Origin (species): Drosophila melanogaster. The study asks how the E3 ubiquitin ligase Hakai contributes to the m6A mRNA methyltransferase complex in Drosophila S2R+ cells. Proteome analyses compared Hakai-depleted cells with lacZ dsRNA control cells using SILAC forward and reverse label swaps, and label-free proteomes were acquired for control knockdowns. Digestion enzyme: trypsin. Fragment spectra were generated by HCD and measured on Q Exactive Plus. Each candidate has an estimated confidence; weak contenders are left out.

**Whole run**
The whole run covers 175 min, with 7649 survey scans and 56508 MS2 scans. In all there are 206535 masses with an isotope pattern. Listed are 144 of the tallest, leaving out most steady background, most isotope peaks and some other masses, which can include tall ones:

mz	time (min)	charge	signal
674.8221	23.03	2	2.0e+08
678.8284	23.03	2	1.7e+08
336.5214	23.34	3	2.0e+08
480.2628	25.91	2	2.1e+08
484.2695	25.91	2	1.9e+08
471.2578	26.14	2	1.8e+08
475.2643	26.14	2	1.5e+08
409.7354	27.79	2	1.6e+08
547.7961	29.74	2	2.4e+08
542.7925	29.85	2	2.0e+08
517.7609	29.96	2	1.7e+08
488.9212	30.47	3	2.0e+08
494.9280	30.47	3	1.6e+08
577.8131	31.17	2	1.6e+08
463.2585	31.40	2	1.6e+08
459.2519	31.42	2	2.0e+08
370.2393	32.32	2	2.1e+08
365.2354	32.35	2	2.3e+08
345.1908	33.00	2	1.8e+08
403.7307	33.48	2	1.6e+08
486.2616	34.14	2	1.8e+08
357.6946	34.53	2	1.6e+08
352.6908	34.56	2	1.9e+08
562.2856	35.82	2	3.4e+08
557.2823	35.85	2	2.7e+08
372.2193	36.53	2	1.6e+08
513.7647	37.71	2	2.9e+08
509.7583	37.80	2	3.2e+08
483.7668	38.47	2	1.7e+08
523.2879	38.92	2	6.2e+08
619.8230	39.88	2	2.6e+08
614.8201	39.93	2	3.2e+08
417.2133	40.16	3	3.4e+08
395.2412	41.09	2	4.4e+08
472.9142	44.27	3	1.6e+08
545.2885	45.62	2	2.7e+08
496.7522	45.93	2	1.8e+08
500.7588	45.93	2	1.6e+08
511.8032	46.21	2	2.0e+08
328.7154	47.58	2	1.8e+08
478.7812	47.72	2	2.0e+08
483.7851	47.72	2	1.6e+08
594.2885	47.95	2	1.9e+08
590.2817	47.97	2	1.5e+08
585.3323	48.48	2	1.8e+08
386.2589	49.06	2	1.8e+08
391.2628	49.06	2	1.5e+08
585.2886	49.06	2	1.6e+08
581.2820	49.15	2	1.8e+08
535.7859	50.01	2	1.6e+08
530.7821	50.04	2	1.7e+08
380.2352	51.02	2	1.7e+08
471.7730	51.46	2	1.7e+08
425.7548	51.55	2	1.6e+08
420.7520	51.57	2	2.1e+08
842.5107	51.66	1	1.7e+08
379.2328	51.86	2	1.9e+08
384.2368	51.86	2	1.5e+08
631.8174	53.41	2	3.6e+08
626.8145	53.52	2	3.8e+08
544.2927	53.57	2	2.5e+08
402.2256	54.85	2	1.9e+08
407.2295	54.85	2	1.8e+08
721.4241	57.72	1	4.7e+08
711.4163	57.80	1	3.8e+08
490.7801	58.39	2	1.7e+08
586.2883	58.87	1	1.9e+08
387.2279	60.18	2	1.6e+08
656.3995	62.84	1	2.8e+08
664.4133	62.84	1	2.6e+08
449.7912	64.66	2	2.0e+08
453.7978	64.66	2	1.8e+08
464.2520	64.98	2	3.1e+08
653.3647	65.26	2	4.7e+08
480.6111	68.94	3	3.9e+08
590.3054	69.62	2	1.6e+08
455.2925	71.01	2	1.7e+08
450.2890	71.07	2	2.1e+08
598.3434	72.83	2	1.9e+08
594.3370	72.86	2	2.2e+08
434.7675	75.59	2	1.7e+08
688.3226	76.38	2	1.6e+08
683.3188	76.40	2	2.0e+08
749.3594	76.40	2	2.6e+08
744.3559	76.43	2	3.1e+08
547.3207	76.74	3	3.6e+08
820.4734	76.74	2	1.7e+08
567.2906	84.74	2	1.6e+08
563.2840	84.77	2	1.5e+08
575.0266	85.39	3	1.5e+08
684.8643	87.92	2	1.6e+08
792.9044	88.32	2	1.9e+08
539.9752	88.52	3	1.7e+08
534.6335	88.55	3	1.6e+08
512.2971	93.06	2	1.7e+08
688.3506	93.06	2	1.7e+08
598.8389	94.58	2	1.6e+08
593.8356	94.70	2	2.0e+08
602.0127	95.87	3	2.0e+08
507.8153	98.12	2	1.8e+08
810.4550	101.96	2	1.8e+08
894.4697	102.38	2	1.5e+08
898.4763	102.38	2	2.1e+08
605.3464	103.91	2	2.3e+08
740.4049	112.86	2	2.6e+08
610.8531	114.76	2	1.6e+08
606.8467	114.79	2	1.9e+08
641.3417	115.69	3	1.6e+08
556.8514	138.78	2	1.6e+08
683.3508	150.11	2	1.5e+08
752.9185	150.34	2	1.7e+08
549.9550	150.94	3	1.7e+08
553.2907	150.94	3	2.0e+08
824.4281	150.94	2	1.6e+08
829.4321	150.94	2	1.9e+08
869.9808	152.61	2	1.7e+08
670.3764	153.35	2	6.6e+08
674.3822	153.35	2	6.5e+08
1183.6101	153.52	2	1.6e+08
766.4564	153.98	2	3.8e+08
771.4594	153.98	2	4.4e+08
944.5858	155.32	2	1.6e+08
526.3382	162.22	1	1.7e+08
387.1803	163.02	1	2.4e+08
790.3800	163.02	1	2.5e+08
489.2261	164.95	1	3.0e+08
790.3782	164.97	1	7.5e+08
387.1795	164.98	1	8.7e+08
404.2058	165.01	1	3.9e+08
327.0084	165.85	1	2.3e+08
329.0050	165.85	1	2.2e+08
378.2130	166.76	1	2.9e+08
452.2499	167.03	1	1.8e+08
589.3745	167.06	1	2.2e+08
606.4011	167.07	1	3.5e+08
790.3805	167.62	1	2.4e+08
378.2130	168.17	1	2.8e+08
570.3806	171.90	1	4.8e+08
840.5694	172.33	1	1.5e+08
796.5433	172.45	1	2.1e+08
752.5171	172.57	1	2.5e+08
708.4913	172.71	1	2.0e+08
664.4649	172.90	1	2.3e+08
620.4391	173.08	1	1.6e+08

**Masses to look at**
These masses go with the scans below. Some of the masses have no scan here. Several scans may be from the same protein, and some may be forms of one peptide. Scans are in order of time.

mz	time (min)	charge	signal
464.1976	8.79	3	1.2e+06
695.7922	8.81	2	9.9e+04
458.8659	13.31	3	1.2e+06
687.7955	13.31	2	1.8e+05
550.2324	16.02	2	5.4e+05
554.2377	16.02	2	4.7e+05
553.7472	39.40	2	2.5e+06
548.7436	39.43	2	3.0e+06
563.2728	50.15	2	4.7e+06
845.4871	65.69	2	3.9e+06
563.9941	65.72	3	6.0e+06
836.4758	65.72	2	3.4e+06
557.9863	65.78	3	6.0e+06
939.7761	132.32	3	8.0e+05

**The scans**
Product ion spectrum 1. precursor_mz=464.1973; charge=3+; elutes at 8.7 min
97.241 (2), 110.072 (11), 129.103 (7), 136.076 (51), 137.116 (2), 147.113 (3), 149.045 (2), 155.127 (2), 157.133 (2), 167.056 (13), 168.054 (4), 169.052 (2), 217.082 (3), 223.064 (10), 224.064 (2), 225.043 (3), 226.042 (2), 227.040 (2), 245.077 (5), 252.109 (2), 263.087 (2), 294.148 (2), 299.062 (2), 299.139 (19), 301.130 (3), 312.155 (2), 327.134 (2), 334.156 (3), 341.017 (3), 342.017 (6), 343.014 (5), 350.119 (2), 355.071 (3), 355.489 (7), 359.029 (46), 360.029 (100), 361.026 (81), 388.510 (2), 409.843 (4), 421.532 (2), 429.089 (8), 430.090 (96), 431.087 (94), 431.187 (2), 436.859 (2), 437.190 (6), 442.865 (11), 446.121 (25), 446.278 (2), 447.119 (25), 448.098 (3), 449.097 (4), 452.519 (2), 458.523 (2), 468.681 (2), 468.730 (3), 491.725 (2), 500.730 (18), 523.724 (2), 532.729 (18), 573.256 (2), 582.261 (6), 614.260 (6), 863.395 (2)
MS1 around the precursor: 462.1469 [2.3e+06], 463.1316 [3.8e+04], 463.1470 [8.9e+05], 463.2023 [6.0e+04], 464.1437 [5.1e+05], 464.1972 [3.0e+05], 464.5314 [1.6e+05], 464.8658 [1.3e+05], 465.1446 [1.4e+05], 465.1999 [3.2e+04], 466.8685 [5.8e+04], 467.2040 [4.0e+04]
Peaks accounted for:
147.11 → y1 +K
294.15 → y2 +M[+15.9949]
532.73 → y8^2
355.49 → y8^3
614.26 → y9^2 +Y
409.84 → y9^3
327.13 → b2 +YY
129.10 → y1-H2O
863.40 → y7-CH4SO
500.73 → y8-CH4SO^2
523.72 → y8-H2O^2
582.26 → y9-CH4SO^2
299.14 → a2
442.87 → precursor-CH4SO^3
458.52 → precursor-NH3^3
110.07 → imm(H)
136.08 → imm(Y)
Peptide call: YYHNEM[+15.9949]DKM[+15.9949]K - 0.90

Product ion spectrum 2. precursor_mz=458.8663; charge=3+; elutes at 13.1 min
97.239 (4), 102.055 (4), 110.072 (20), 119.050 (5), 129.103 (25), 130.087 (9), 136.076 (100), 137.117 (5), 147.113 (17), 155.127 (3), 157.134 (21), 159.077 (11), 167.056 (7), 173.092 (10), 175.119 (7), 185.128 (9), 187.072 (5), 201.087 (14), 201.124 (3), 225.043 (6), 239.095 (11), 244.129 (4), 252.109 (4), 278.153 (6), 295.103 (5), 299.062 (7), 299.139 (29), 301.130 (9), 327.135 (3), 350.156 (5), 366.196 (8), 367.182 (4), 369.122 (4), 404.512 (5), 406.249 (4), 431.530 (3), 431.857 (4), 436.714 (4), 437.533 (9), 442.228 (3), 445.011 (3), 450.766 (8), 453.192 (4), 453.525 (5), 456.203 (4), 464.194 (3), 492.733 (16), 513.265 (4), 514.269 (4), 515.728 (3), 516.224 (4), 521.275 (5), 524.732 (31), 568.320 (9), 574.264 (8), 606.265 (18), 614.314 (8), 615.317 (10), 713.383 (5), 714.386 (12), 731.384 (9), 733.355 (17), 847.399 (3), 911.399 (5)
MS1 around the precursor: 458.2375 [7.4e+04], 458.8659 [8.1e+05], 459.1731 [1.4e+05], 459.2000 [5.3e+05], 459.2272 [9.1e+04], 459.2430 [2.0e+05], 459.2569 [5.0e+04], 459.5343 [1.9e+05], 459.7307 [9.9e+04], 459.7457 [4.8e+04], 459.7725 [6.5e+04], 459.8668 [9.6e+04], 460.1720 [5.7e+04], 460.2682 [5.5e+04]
Relative to scan 1, the neutral mass is about 15.99 Da lighter. The peaks in common include that scan's b2 and y1. Shifted by that mass, divided by the ion's charge: that scan's y2 to 278.15, y8^2 to 524.73, y8^3 to 350.16, y9^2 to 606.27, y9^3 to 404.51.
Peaks accounted for:
147.11 → y1 +K
278.15 → y2 +M
406.25 → y3 +K
521.28 → y4 +D
911.40 → y7 +NEM[+15.9949]
456.20 → y7^2
524.73 → y8^2 +H
350.16 → y8^3
606.27 → y9^2 +Y
404.51 → y9^3
327.14 → b2 +YY
464.19 → b3 +H
129.10 → y1-H2O
130.09 → y1-NH3
733.36 → y6-CH4SO
847.40 → y7-CH4SO
492.73 → y8-CH4SO^2
515.73 → y8-H2O^2
516.22 → y8-NH3^2
574.26 → y9-CH4SO^2
299.14 → a2
437.53 → precursor-CH4SO^3
453.19 → precursor-NH3^3
244.13 → internal-DK
252.11 → internal-HN
301.13 → internal-YH
102.06 → imm(E)
110.07 → imm(H)
136.08 → imm(Y)
453.53 → precursor-NH3^3 13C
Peptide call: YYHNEM[+15.9949]DKMK - 0.99

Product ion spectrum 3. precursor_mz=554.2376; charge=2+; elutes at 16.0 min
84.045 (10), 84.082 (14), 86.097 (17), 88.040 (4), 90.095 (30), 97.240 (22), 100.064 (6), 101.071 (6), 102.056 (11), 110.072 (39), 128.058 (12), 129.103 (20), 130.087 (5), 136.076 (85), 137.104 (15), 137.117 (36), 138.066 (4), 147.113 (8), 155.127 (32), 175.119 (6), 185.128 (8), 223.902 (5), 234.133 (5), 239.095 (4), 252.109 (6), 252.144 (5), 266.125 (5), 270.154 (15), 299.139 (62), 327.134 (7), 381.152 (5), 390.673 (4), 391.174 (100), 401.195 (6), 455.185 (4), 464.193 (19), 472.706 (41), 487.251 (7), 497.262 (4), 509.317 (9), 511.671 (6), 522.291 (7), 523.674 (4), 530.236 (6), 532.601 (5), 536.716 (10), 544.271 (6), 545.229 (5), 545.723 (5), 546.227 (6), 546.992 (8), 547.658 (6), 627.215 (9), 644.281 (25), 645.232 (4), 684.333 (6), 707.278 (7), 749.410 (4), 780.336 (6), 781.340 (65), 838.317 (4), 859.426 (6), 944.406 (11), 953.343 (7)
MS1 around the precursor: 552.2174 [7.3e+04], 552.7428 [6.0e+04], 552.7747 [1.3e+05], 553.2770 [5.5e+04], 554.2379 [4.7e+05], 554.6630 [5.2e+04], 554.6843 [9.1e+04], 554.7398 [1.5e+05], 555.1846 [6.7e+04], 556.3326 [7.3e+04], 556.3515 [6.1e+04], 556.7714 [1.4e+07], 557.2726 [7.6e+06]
Relative to scan 2, this peptide measures about 267.12 Da lighter. The peaks in common include that scan's b2 and b3. Shifted by that mass, divided by the ion's charge: scan 2's y7 to 644.28 (y5 here), y8^2 to 391.17 (y6^2 here), y9^2 to 472.71 (y7^2 here).
Peaks accounted for:
155.13 → y1 +K[+8.0142]
270.15 → y2 +D
401.20 → y3 +M
530.24 → y4 +E
644.28 → y5 +N
781.34 → y6 +H
391.17 → y6^2
944.41 → y7 +Y
472.71 → y7^2
327.13 → b2 +YY
464.19 → b3 +H
707.28 → b5 +NE
838.32 → b6 +M
953.34 → b7 +D
137.12 → y1-H2O
252.14 → y2-H2O
299.14 → a2
545.23 → precursor-H2O^2
545.72 → precursor-NH3^2
252.11 → internal-HN
381.15 → internal-HNE
84.05 → imm(E-H2O)
88.04 → imm(D)
102.06 → imm(E)
110.07 → imm(H)
136.08 → imm(Y)
546.23 → precursor-NH3^2 13C
Peptide call: YYHNEMDK[+8.0142] - 0.99

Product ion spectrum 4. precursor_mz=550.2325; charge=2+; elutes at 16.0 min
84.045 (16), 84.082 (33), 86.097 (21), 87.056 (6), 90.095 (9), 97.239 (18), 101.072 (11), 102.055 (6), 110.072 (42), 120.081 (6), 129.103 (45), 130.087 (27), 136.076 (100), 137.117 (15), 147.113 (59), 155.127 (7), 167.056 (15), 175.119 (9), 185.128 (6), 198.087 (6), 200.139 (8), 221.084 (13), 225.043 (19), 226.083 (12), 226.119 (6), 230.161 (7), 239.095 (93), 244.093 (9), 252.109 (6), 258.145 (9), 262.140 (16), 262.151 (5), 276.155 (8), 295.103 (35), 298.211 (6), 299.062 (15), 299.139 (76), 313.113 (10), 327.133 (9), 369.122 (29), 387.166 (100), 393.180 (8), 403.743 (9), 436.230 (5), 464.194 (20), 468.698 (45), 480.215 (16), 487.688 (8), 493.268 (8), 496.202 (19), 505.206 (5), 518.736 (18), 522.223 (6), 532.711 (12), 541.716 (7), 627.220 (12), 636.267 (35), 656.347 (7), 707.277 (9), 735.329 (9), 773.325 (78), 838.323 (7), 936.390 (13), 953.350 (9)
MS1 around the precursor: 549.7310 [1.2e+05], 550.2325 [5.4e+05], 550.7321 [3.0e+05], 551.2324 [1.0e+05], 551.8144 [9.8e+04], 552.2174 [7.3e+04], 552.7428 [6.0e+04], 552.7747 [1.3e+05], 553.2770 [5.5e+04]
Against scan 3, the neutral mass is about 8.01 Da lighter. Shared peaks include scan 3's b2, b3, b5, b6 and b7. Moved by the same mass: scan 3's y1 to 147.11, y2 to 262.14, y3 to 393.18, y4 to 522.22, y5 to 636.27.
Peaks accounted for:
147.11 → y1 +K
262.14 → y2 +D
393.18 → y3 +M
522.22 → y4 +E
636.27 → y5 +N
773.33 → y6 +H
387.17 → y6^2
936.39 → y7 +Y
468.70 → y7^2
327.13 → b2 +YY
464.19 → b3 +H
707.28 → b5 +NE
838.32 → b6 +M
953.35 → b7 +D
129.10 → y1-H2O
130.09 → y1-NH3
299.14 → a2
541.72 → precursor-NH3^2
226.08 → internal-NE-H2O
244.09 → internal-NE
252.11 → internal-HN
84.05 → imm(E-H2O)
84.08 → imm(K-NH3)
87.06 → imm(N)
102.06 → imm(E)
110.07 → imm(H)
136.08 → imm(Y)
Peptide call: YYHNEMDK - 0.99

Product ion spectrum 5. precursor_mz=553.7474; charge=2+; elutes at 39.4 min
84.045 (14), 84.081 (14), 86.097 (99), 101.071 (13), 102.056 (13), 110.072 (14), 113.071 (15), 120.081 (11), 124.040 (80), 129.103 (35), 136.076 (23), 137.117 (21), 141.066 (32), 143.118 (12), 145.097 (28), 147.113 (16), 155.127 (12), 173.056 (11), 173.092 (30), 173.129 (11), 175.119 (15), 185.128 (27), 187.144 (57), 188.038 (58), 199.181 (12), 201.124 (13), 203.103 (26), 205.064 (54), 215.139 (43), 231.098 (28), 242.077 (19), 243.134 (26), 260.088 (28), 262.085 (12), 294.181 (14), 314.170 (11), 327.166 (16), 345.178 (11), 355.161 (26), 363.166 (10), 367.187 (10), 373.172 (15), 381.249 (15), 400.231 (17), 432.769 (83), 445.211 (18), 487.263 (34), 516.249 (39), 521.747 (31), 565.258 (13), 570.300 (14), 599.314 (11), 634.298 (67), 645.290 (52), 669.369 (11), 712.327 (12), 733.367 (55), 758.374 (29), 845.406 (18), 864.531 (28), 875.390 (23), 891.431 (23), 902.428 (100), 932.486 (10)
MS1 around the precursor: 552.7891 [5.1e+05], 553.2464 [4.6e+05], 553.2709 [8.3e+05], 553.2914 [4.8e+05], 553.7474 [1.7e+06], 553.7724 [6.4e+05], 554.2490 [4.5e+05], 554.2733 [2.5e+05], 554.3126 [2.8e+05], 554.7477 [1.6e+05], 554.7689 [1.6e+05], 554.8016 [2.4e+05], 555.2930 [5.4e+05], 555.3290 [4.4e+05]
Peaks accounted for:
185.13 → y1 +R[+10.0083]
314.17 → y2 +E
445.21 → y3 +M
516.25 → y4 +A
645.29 → y5 +E
758.37 → y6 +L
845.41 → y7 +S
902.43 → y8 +G
205.06 → b2 +GM[+15.9949]
262.09 → b3 +G
141.07 → b2-CH4SO
521.75 → precursor-CH4SO^2
84.05 → imm(E-H2O)
86.10 → imm(L/I)
102.06 → imm(E)
Peptide call: GM[+15.9949]GSLEAMER[+10.0083] - 0.99

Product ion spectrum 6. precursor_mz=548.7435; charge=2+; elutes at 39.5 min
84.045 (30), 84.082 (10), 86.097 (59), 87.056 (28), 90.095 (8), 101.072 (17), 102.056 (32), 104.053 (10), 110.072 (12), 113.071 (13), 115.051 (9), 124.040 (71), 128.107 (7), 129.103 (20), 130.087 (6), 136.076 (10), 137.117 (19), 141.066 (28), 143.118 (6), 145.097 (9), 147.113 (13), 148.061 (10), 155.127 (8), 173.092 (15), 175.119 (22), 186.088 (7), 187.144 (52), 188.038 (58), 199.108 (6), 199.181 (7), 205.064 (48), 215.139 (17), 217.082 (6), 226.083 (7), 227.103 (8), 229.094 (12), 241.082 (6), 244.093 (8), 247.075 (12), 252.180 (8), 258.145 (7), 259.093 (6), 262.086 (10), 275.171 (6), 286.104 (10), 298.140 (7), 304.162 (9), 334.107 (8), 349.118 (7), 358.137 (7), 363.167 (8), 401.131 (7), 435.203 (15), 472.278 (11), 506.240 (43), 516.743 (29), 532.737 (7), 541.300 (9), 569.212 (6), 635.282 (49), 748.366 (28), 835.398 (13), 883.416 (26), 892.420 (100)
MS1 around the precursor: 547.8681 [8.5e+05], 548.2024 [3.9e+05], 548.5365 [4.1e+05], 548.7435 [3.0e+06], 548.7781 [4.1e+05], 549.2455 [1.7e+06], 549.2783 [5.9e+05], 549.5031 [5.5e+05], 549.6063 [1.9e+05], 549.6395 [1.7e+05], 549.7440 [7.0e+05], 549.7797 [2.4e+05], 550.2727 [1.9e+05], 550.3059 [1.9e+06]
Relative to scan 5, this peptide measures about 10.01 Da lighter. Recurring here: scan 5's b2 and b3. Moved by the same mass: that scan's y1 to 175.12, y2 to 304.16, y3 to 435.20, y4 to 506.24, y5 to 635.28.
Peaks accounted for:
175.12 → y1 +R
304.16 → y2 +E
435.20 → y3 +M
506.24 → y4 +A
635.28 → y5 +E
748.37 → y6 +L
835.40 → y7 +S
892.42 → y8 +G
205.06 → b2 +GM[+15.9949]
262.09 → b3 +G
349.12 → b4 +S
141.07 → b2-CH4SO
516.74 → precursor-CH4SO^2
258.15 → internal-GSL
84.05 → imm(E-H2O)
86.10 → imm(L/I)
102.06 → imm(E)
104.05 → imm(M)
Peptide call: GM[+15.9949]GSLEAMER - 0.99

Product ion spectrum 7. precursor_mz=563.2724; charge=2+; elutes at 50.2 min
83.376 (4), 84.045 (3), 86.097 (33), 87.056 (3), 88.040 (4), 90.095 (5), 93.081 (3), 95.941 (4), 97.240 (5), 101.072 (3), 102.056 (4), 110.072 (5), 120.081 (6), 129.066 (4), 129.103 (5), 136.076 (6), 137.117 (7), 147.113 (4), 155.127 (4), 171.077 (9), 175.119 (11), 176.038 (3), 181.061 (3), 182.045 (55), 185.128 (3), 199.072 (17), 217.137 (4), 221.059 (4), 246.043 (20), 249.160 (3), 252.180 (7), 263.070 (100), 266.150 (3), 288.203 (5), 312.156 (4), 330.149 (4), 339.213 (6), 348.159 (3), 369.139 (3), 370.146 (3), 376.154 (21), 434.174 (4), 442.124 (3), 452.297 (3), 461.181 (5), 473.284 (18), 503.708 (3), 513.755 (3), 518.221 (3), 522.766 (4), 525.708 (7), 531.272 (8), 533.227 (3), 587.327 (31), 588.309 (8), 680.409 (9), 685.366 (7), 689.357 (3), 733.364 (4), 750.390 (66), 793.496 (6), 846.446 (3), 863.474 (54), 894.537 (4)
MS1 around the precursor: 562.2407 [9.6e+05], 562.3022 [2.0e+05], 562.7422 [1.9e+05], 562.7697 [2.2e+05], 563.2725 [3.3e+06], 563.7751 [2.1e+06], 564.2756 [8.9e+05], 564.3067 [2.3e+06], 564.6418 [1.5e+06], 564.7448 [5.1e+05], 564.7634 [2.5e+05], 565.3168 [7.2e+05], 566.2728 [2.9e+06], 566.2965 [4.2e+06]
Peaks accounted for:
175.12 → y1 +R
288.20 → y2 +L
473.28 → y4 +GQ
587.33 → y5 +N
750.39 → y6 +Y
863.47 → y7 +I
263.07 → b2 +DM[+15.9949]
376.15 → b3 +I
733.36 → y6-NH3
846.45 → y7-NH3
199.07 → b2-CH4SO
312.16 → b3-CH4SO
88.04 → a1
348.16 → a3
531.27 → precursor-CH4SO^2
84.05 → imm(Q-NH3)
86.10 → imm(L/I)
87.06 → imm(N)
101.07 → imm(Q)
136.08 → imm(Y)
Peptide call: DM[+15.9949]IYNGQLR - 0.95

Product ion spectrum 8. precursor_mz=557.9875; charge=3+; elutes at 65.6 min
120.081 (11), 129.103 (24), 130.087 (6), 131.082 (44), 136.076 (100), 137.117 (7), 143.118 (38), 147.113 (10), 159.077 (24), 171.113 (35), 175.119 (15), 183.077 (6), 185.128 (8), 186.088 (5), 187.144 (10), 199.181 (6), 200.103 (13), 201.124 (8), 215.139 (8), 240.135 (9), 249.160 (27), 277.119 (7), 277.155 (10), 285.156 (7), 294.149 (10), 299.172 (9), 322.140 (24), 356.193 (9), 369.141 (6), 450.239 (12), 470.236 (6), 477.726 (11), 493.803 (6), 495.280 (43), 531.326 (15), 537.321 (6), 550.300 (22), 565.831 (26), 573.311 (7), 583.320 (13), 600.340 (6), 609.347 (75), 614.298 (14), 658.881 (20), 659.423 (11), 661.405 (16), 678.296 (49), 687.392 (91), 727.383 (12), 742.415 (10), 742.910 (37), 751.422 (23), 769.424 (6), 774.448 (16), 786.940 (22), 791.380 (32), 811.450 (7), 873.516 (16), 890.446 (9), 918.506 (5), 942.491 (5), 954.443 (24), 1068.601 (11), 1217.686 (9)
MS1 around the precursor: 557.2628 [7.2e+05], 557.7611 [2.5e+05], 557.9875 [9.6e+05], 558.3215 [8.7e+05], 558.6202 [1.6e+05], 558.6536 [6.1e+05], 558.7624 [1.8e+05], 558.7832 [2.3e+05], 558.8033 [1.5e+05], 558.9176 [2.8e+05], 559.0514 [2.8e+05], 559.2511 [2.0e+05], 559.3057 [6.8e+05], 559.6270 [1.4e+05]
Peaks accounted for:
175.12 → y1 +R
531.33 → y5
659.42 → y6 +K
774.45 → y7 +D
873.52 → y8 +V
493.80 → y9^2 +I
537.32 → y10^2 +S
565.83 → y11^2 +G
1217.69 → y12 +S
609.35 → y12^2
658.88 → y13^2 +V
687.39 → y14^2 +G
751.42 → y15^2 +Q
786.94 → y16^2 +A
171.11 → b2 +VA
299.17 → b3 +Q
356.19 → b4 +G
600.34 → y12-H2O^2
742.42 → y15-H2O^2
742.91 → y15-NH3^2
143.12 → a2
186.09 → internal-QG
200.10 → internal-AQ
201.12 → internal-SI
285.16 → internal-QGV
Peptide call: VAQGVSGSIVDKGSVLR - 0.99

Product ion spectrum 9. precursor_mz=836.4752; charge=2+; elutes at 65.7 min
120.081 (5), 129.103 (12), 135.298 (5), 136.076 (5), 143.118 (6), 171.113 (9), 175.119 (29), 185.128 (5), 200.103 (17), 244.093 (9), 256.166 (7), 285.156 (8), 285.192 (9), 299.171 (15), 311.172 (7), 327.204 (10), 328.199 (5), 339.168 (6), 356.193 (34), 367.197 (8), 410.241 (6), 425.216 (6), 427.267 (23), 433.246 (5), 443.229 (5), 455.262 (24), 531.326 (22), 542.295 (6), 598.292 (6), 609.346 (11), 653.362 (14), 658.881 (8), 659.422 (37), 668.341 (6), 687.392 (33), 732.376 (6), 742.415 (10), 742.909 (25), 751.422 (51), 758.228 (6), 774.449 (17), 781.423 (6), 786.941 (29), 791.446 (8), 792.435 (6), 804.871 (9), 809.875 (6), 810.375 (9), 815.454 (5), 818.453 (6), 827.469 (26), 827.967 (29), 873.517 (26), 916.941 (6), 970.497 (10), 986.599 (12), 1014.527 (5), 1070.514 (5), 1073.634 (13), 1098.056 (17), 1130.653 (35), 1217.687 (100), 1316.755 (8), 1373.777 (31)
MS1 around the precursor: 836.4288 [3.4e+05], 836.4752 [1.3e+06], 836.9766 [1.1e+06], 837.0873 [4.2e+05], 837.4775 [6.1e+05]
The same neutral mass as scan 8, at another charge and at about the same time. Recurring here: scan 8's y7, y8, y12, y12^2, y13^2, y14^2, y15^2 and y16^2.
Peaks accounted for:
175.12 → y1 +R
531.33 → y5
659.42 → y6 +K
774.45 → y7 +D
873.52 → y8 +V
986.60 → y9 +I
1073.63 → y10 +S
1130.65 → y11 +G
1217.69 → y12 +S
609.35 → y12^2
1316.76 → y13 +V
658.88 → y13^2
1373.78 → y14 +G
687.39 → y14^2
751.42 → y15^2 +Q
786.94 → y16^2 +A
171.11 → b2 +VA
299.17 → b3 +Q
356.19 → b4 +G
455.26 → b5 +V
542.30 → b6 +S
742.42 → y15-H2O^2
742.91 → y15-NH3^2
339.17 → b4-NH3
668.34 → b8-H2O
781.42 → b9-H2O
143.12 → a2
328.20 → a4
427.27 → a5
827.47 → precursor-H2O^2
827.97 → precursor-NH3^2
200.10 → internal-AQ
285.16 → internal-QGV
Peptide call: VAQGVSGSIVDKGSVLR - 0.99

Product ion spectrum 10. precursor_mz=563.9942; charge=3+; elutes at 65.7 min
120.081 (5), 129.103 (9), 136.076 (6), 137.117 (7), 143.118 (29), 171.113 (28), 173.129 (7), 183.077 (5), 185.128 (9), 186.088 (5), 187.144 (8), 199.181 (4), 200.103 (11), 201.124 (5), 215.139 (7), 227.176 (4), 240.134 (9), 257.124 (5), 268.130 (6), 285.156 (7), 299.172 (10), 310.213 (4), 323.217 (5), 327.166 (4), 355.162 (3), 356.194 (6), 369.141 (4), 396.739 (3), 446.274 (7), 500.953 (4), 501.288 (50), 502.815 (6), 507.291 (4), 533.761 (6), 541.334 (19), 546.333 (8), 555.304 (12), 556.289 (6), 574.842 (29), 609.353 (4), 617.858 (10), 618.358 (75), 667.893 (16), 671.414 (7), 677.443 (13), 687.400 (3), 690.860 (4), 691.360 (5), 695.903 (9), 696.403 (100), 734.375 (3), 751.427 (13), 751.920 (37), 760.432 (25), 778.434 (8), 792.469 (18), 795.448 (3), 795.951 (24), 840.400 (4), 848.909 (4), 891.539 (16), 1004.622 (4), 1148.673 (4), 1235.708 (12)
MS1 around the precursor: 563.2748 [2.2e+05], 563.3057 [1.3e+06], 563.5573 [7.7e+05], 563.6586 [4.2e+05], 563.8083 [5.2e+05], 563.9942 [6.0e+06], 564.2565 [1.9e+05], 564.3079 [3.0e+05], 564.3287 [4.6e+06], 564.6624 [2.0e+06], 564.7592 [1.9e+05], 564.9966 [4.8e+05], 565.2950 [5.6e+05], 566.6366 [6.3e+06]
Against scan 8, this peptide measures about 18.02 Da heavier. Shared peaks include that scan's b2, b3 and b4. Shifted by that mass, divided by the ion's charge: scan 8's y6 to 677.44, y7 to 792.47, y8 to 891.54, y9^2 to 502.82, y10^2 to 546.33.
Peaks accounted for:
185.13 → y1 +R[+10.0083]
541.33 → y5
677.44 → y6 +K[+8.0142]
792.47 → y7 +D
396.74 → y7^2
891.54 → y8 +V
446.27 → y8^2
1004.62 → y9 +I
502.82 → y9^2
546.33 → y10^2 +S
1148.67 → y11 +G
574.84 → y11^2
1235.71 → y12 +S
618.36 → y12^2
667.89 → y13^2 +V
696.40 → y14^2 +G
760.43 → y15^2 +Q
507.29 → y15^3
795.95 → y16^2 +A
171.11 → b2 +VA
299.17 → b3 +Q
356.19 → b4 +G
609.35 → y12-H2O^2
687.40 → y14-H2O^2
751.43 → y15-H2O^2
751.92 → y15-NH3^2
143.12 → a2
173.13 → internal-SI-CO
186.09 → internal-QG
200.10 → internal-AQ
201.12 → internal-SI
257.12 → internal-AQG
285.16 → internal-QGV
Peptide call: VAQGVSGSIVDK[+8.0142]GSVLR[+10.0083] - 0.99

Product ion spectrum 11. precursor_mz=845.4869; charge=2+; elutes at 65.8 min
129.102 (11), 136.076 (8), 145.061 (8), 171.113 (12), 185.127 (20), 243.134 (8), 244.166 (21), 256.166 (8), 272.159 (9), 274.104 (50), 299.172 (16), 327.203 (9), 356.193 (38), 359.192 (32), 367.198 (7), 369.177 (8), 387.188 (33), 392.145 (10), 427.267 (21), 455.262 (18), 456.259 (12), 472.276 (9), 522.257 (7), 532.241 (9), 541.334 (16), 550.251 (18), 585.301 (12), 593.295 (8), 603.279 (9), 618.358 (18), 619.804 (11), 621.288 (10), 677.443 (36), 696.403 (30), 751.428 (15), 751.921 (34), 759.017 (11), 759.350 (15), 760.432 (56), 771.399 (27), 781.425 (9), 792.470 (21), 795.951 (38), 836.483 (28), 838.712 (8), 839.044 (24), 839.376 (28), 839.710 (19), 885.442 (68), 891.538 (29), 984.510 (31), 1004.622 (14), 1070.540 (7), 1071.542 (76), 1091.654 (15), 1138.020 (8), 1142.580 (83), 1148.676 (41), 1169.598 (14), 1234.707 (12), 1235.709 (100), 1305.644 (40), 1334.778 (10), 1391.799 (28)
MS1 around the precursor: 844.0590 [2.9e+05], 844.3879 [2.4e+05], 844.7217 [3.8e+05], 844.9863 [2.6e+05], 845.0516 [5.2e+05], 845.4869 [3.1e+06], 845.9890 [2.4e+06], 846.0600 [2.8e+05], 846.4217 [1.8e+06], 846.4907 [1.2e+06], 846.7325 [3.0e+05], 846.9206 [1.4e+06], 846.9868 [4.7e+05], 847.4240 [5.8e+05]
The same neutral mass as scan 10, in a different charge state and at about the same time. Shared peaks include that scan's y8, y9, y11, y12, y12^2, y14^2, y15^2 and y16^2.
Peaks accounted for:
185.13 → y1 +R[+10.0083]
541.33 → y5
677.44 → y6 +K[+8.0142]
792.47 → y7 +D
891.54 → y8 +V
1004.62 → y9 +I
1091.65 → y10 +S
1148.68 → y11 +G
1235.71 → y12 +S
618.36 → y12^2
1334.78 → y13 +V
1391.80 → y14 +G
696.40 → y14^2
760.43 → y15^2 +Q
795.95 → y16^2 +A
171.11 → b2 +VA
299.17 → b3 +Q
356.19 → b4 +G
455.26 → b5 +V
751.43 → y15-H2O^2
751.92 → y15-NH3^2
781.43 → b9-H2O
427.27 → a5
836.48 → precursor-H2O^2
145.06 → internal-SG
Peptide call: VAQGVSGSIVDK[+8.0142]GSVLR[+10.0083] - 0.99

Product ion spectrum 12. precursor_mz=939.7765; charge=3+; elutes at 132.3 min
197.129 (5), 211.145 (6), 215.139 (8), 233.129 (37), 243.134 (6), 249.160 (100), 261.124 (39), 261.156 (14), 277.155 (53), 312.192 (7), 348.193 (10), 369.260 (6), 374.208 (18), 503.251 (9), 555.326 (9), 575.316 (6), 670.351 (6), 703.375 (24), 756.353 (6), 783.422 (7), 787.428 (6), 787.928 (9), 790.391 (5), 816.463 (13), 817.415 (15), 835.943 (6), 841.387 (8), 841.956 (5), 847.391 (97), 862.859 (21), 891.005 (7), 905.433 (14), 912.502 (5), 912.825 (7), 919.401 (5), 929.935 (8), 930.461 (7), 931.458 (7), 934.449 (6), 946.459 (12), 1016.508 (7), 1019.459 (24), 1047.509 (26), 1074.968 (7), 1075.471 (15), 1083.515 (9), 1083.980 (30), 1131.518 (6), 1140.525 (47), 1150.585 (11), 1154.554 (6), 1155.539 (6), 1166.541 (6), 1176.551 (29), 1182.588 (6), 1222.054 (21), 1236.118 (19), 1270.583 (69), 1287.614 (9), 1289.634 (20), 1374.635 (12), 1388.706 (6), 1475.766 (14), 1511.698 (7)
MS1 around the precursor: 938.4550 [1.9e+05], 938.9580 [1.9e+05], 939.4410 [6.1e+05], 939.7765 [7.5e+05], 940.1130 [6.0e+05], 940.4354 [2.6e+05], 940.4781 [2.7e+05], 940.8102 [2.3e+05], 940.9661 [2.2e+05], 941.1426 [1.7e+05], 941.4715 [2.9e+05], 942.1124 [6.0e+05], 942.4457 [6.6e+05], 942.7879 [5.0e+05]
Peaks accounted for:
261.16 → y2 +NK
575.32 → y5 +NSI
703.38 → y7 +GA
816.46 → y8 +I
1287.61 → y11 +C[+125.0477]QD
1374.64 → y12 +S
1511.70 → y13 +H
756.35 → y13^2
905.43 → y16^2 +GLQ
1019.46 → y17^2 +C[+125.0477]
1083.98 → y18^2 +E
1140.53 → y19^2 +L
1270.58 → y21^2 +PY
847.39 → y21^3
277.16 → b2 +YL
374.21 → b3 +P
1074.97 → y18-H2O^2
1075.47 → y18-NH3^2
1131.52 → y19-H2O^2
249.16 → a2
211.15 → internal-LP
215.14 → internal-LE-CO
233.13 → internal-PY-CO
243.13 → internal-LE
261.12 → internal-PY
503.25 → internal-PYLE
Peptide call: YLPYLEC[+125.0477]GLQHSC[+125.0477]QDIGANSINK via the M+1 peak - 0.99

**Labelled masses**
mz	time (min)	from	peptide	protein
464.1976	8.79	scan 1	YYHNEM[+15.9949]DKM[+15.9949]K	ras
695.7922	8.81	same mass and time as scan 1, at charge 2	YYHNEM[+15.9949]DKM[+15.9949]K	ras
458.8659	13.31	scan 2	YYHNEM[+15.9949]DKMK	ras
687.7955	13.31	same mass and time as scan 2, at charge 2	YYHNEM[+15.9949]DKMK	ras
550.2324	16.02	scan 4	YYHNEMDK	ras
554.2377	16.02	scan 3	YYHNEMDK[+8.0142]	ras
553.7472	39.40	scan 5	GM[+15.9949]GSLEAMER[+10.0083]	ras
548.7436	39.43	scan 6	GM[+15.9949]GSLEAMER	ras
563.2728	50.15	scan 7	DM[+15.9949]IYNGQLR	ras
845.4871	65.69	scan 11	VAQGVSGSIVDK[+8.0142]GSVLR[+10.0083]	ras
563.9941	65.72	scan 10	VAQGVSGSIVDK[+8.0142]GSVLR[+10.0083]	ras
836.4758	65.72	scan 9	VAQGVSGSIVDKGSVLR	ras
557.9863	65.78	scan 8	VAQGVSGSIVDKGSVLR	ras
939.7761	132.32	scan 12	YLPYLEC[+125.0477]GLQHSC[+125.0477]QDIGANSINK via the M+1 peak	ras

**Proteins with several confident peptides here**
- Scans 1, 2, 3, 4, 5, 6, 7, 8, 9, 10, 11 and 12: 6 peptides of Inosine-5'-monophosphate dehydrogenase (ras, Q07152). These scans cover residues 432-441, 452-501 and 504-512 of its 537 residues.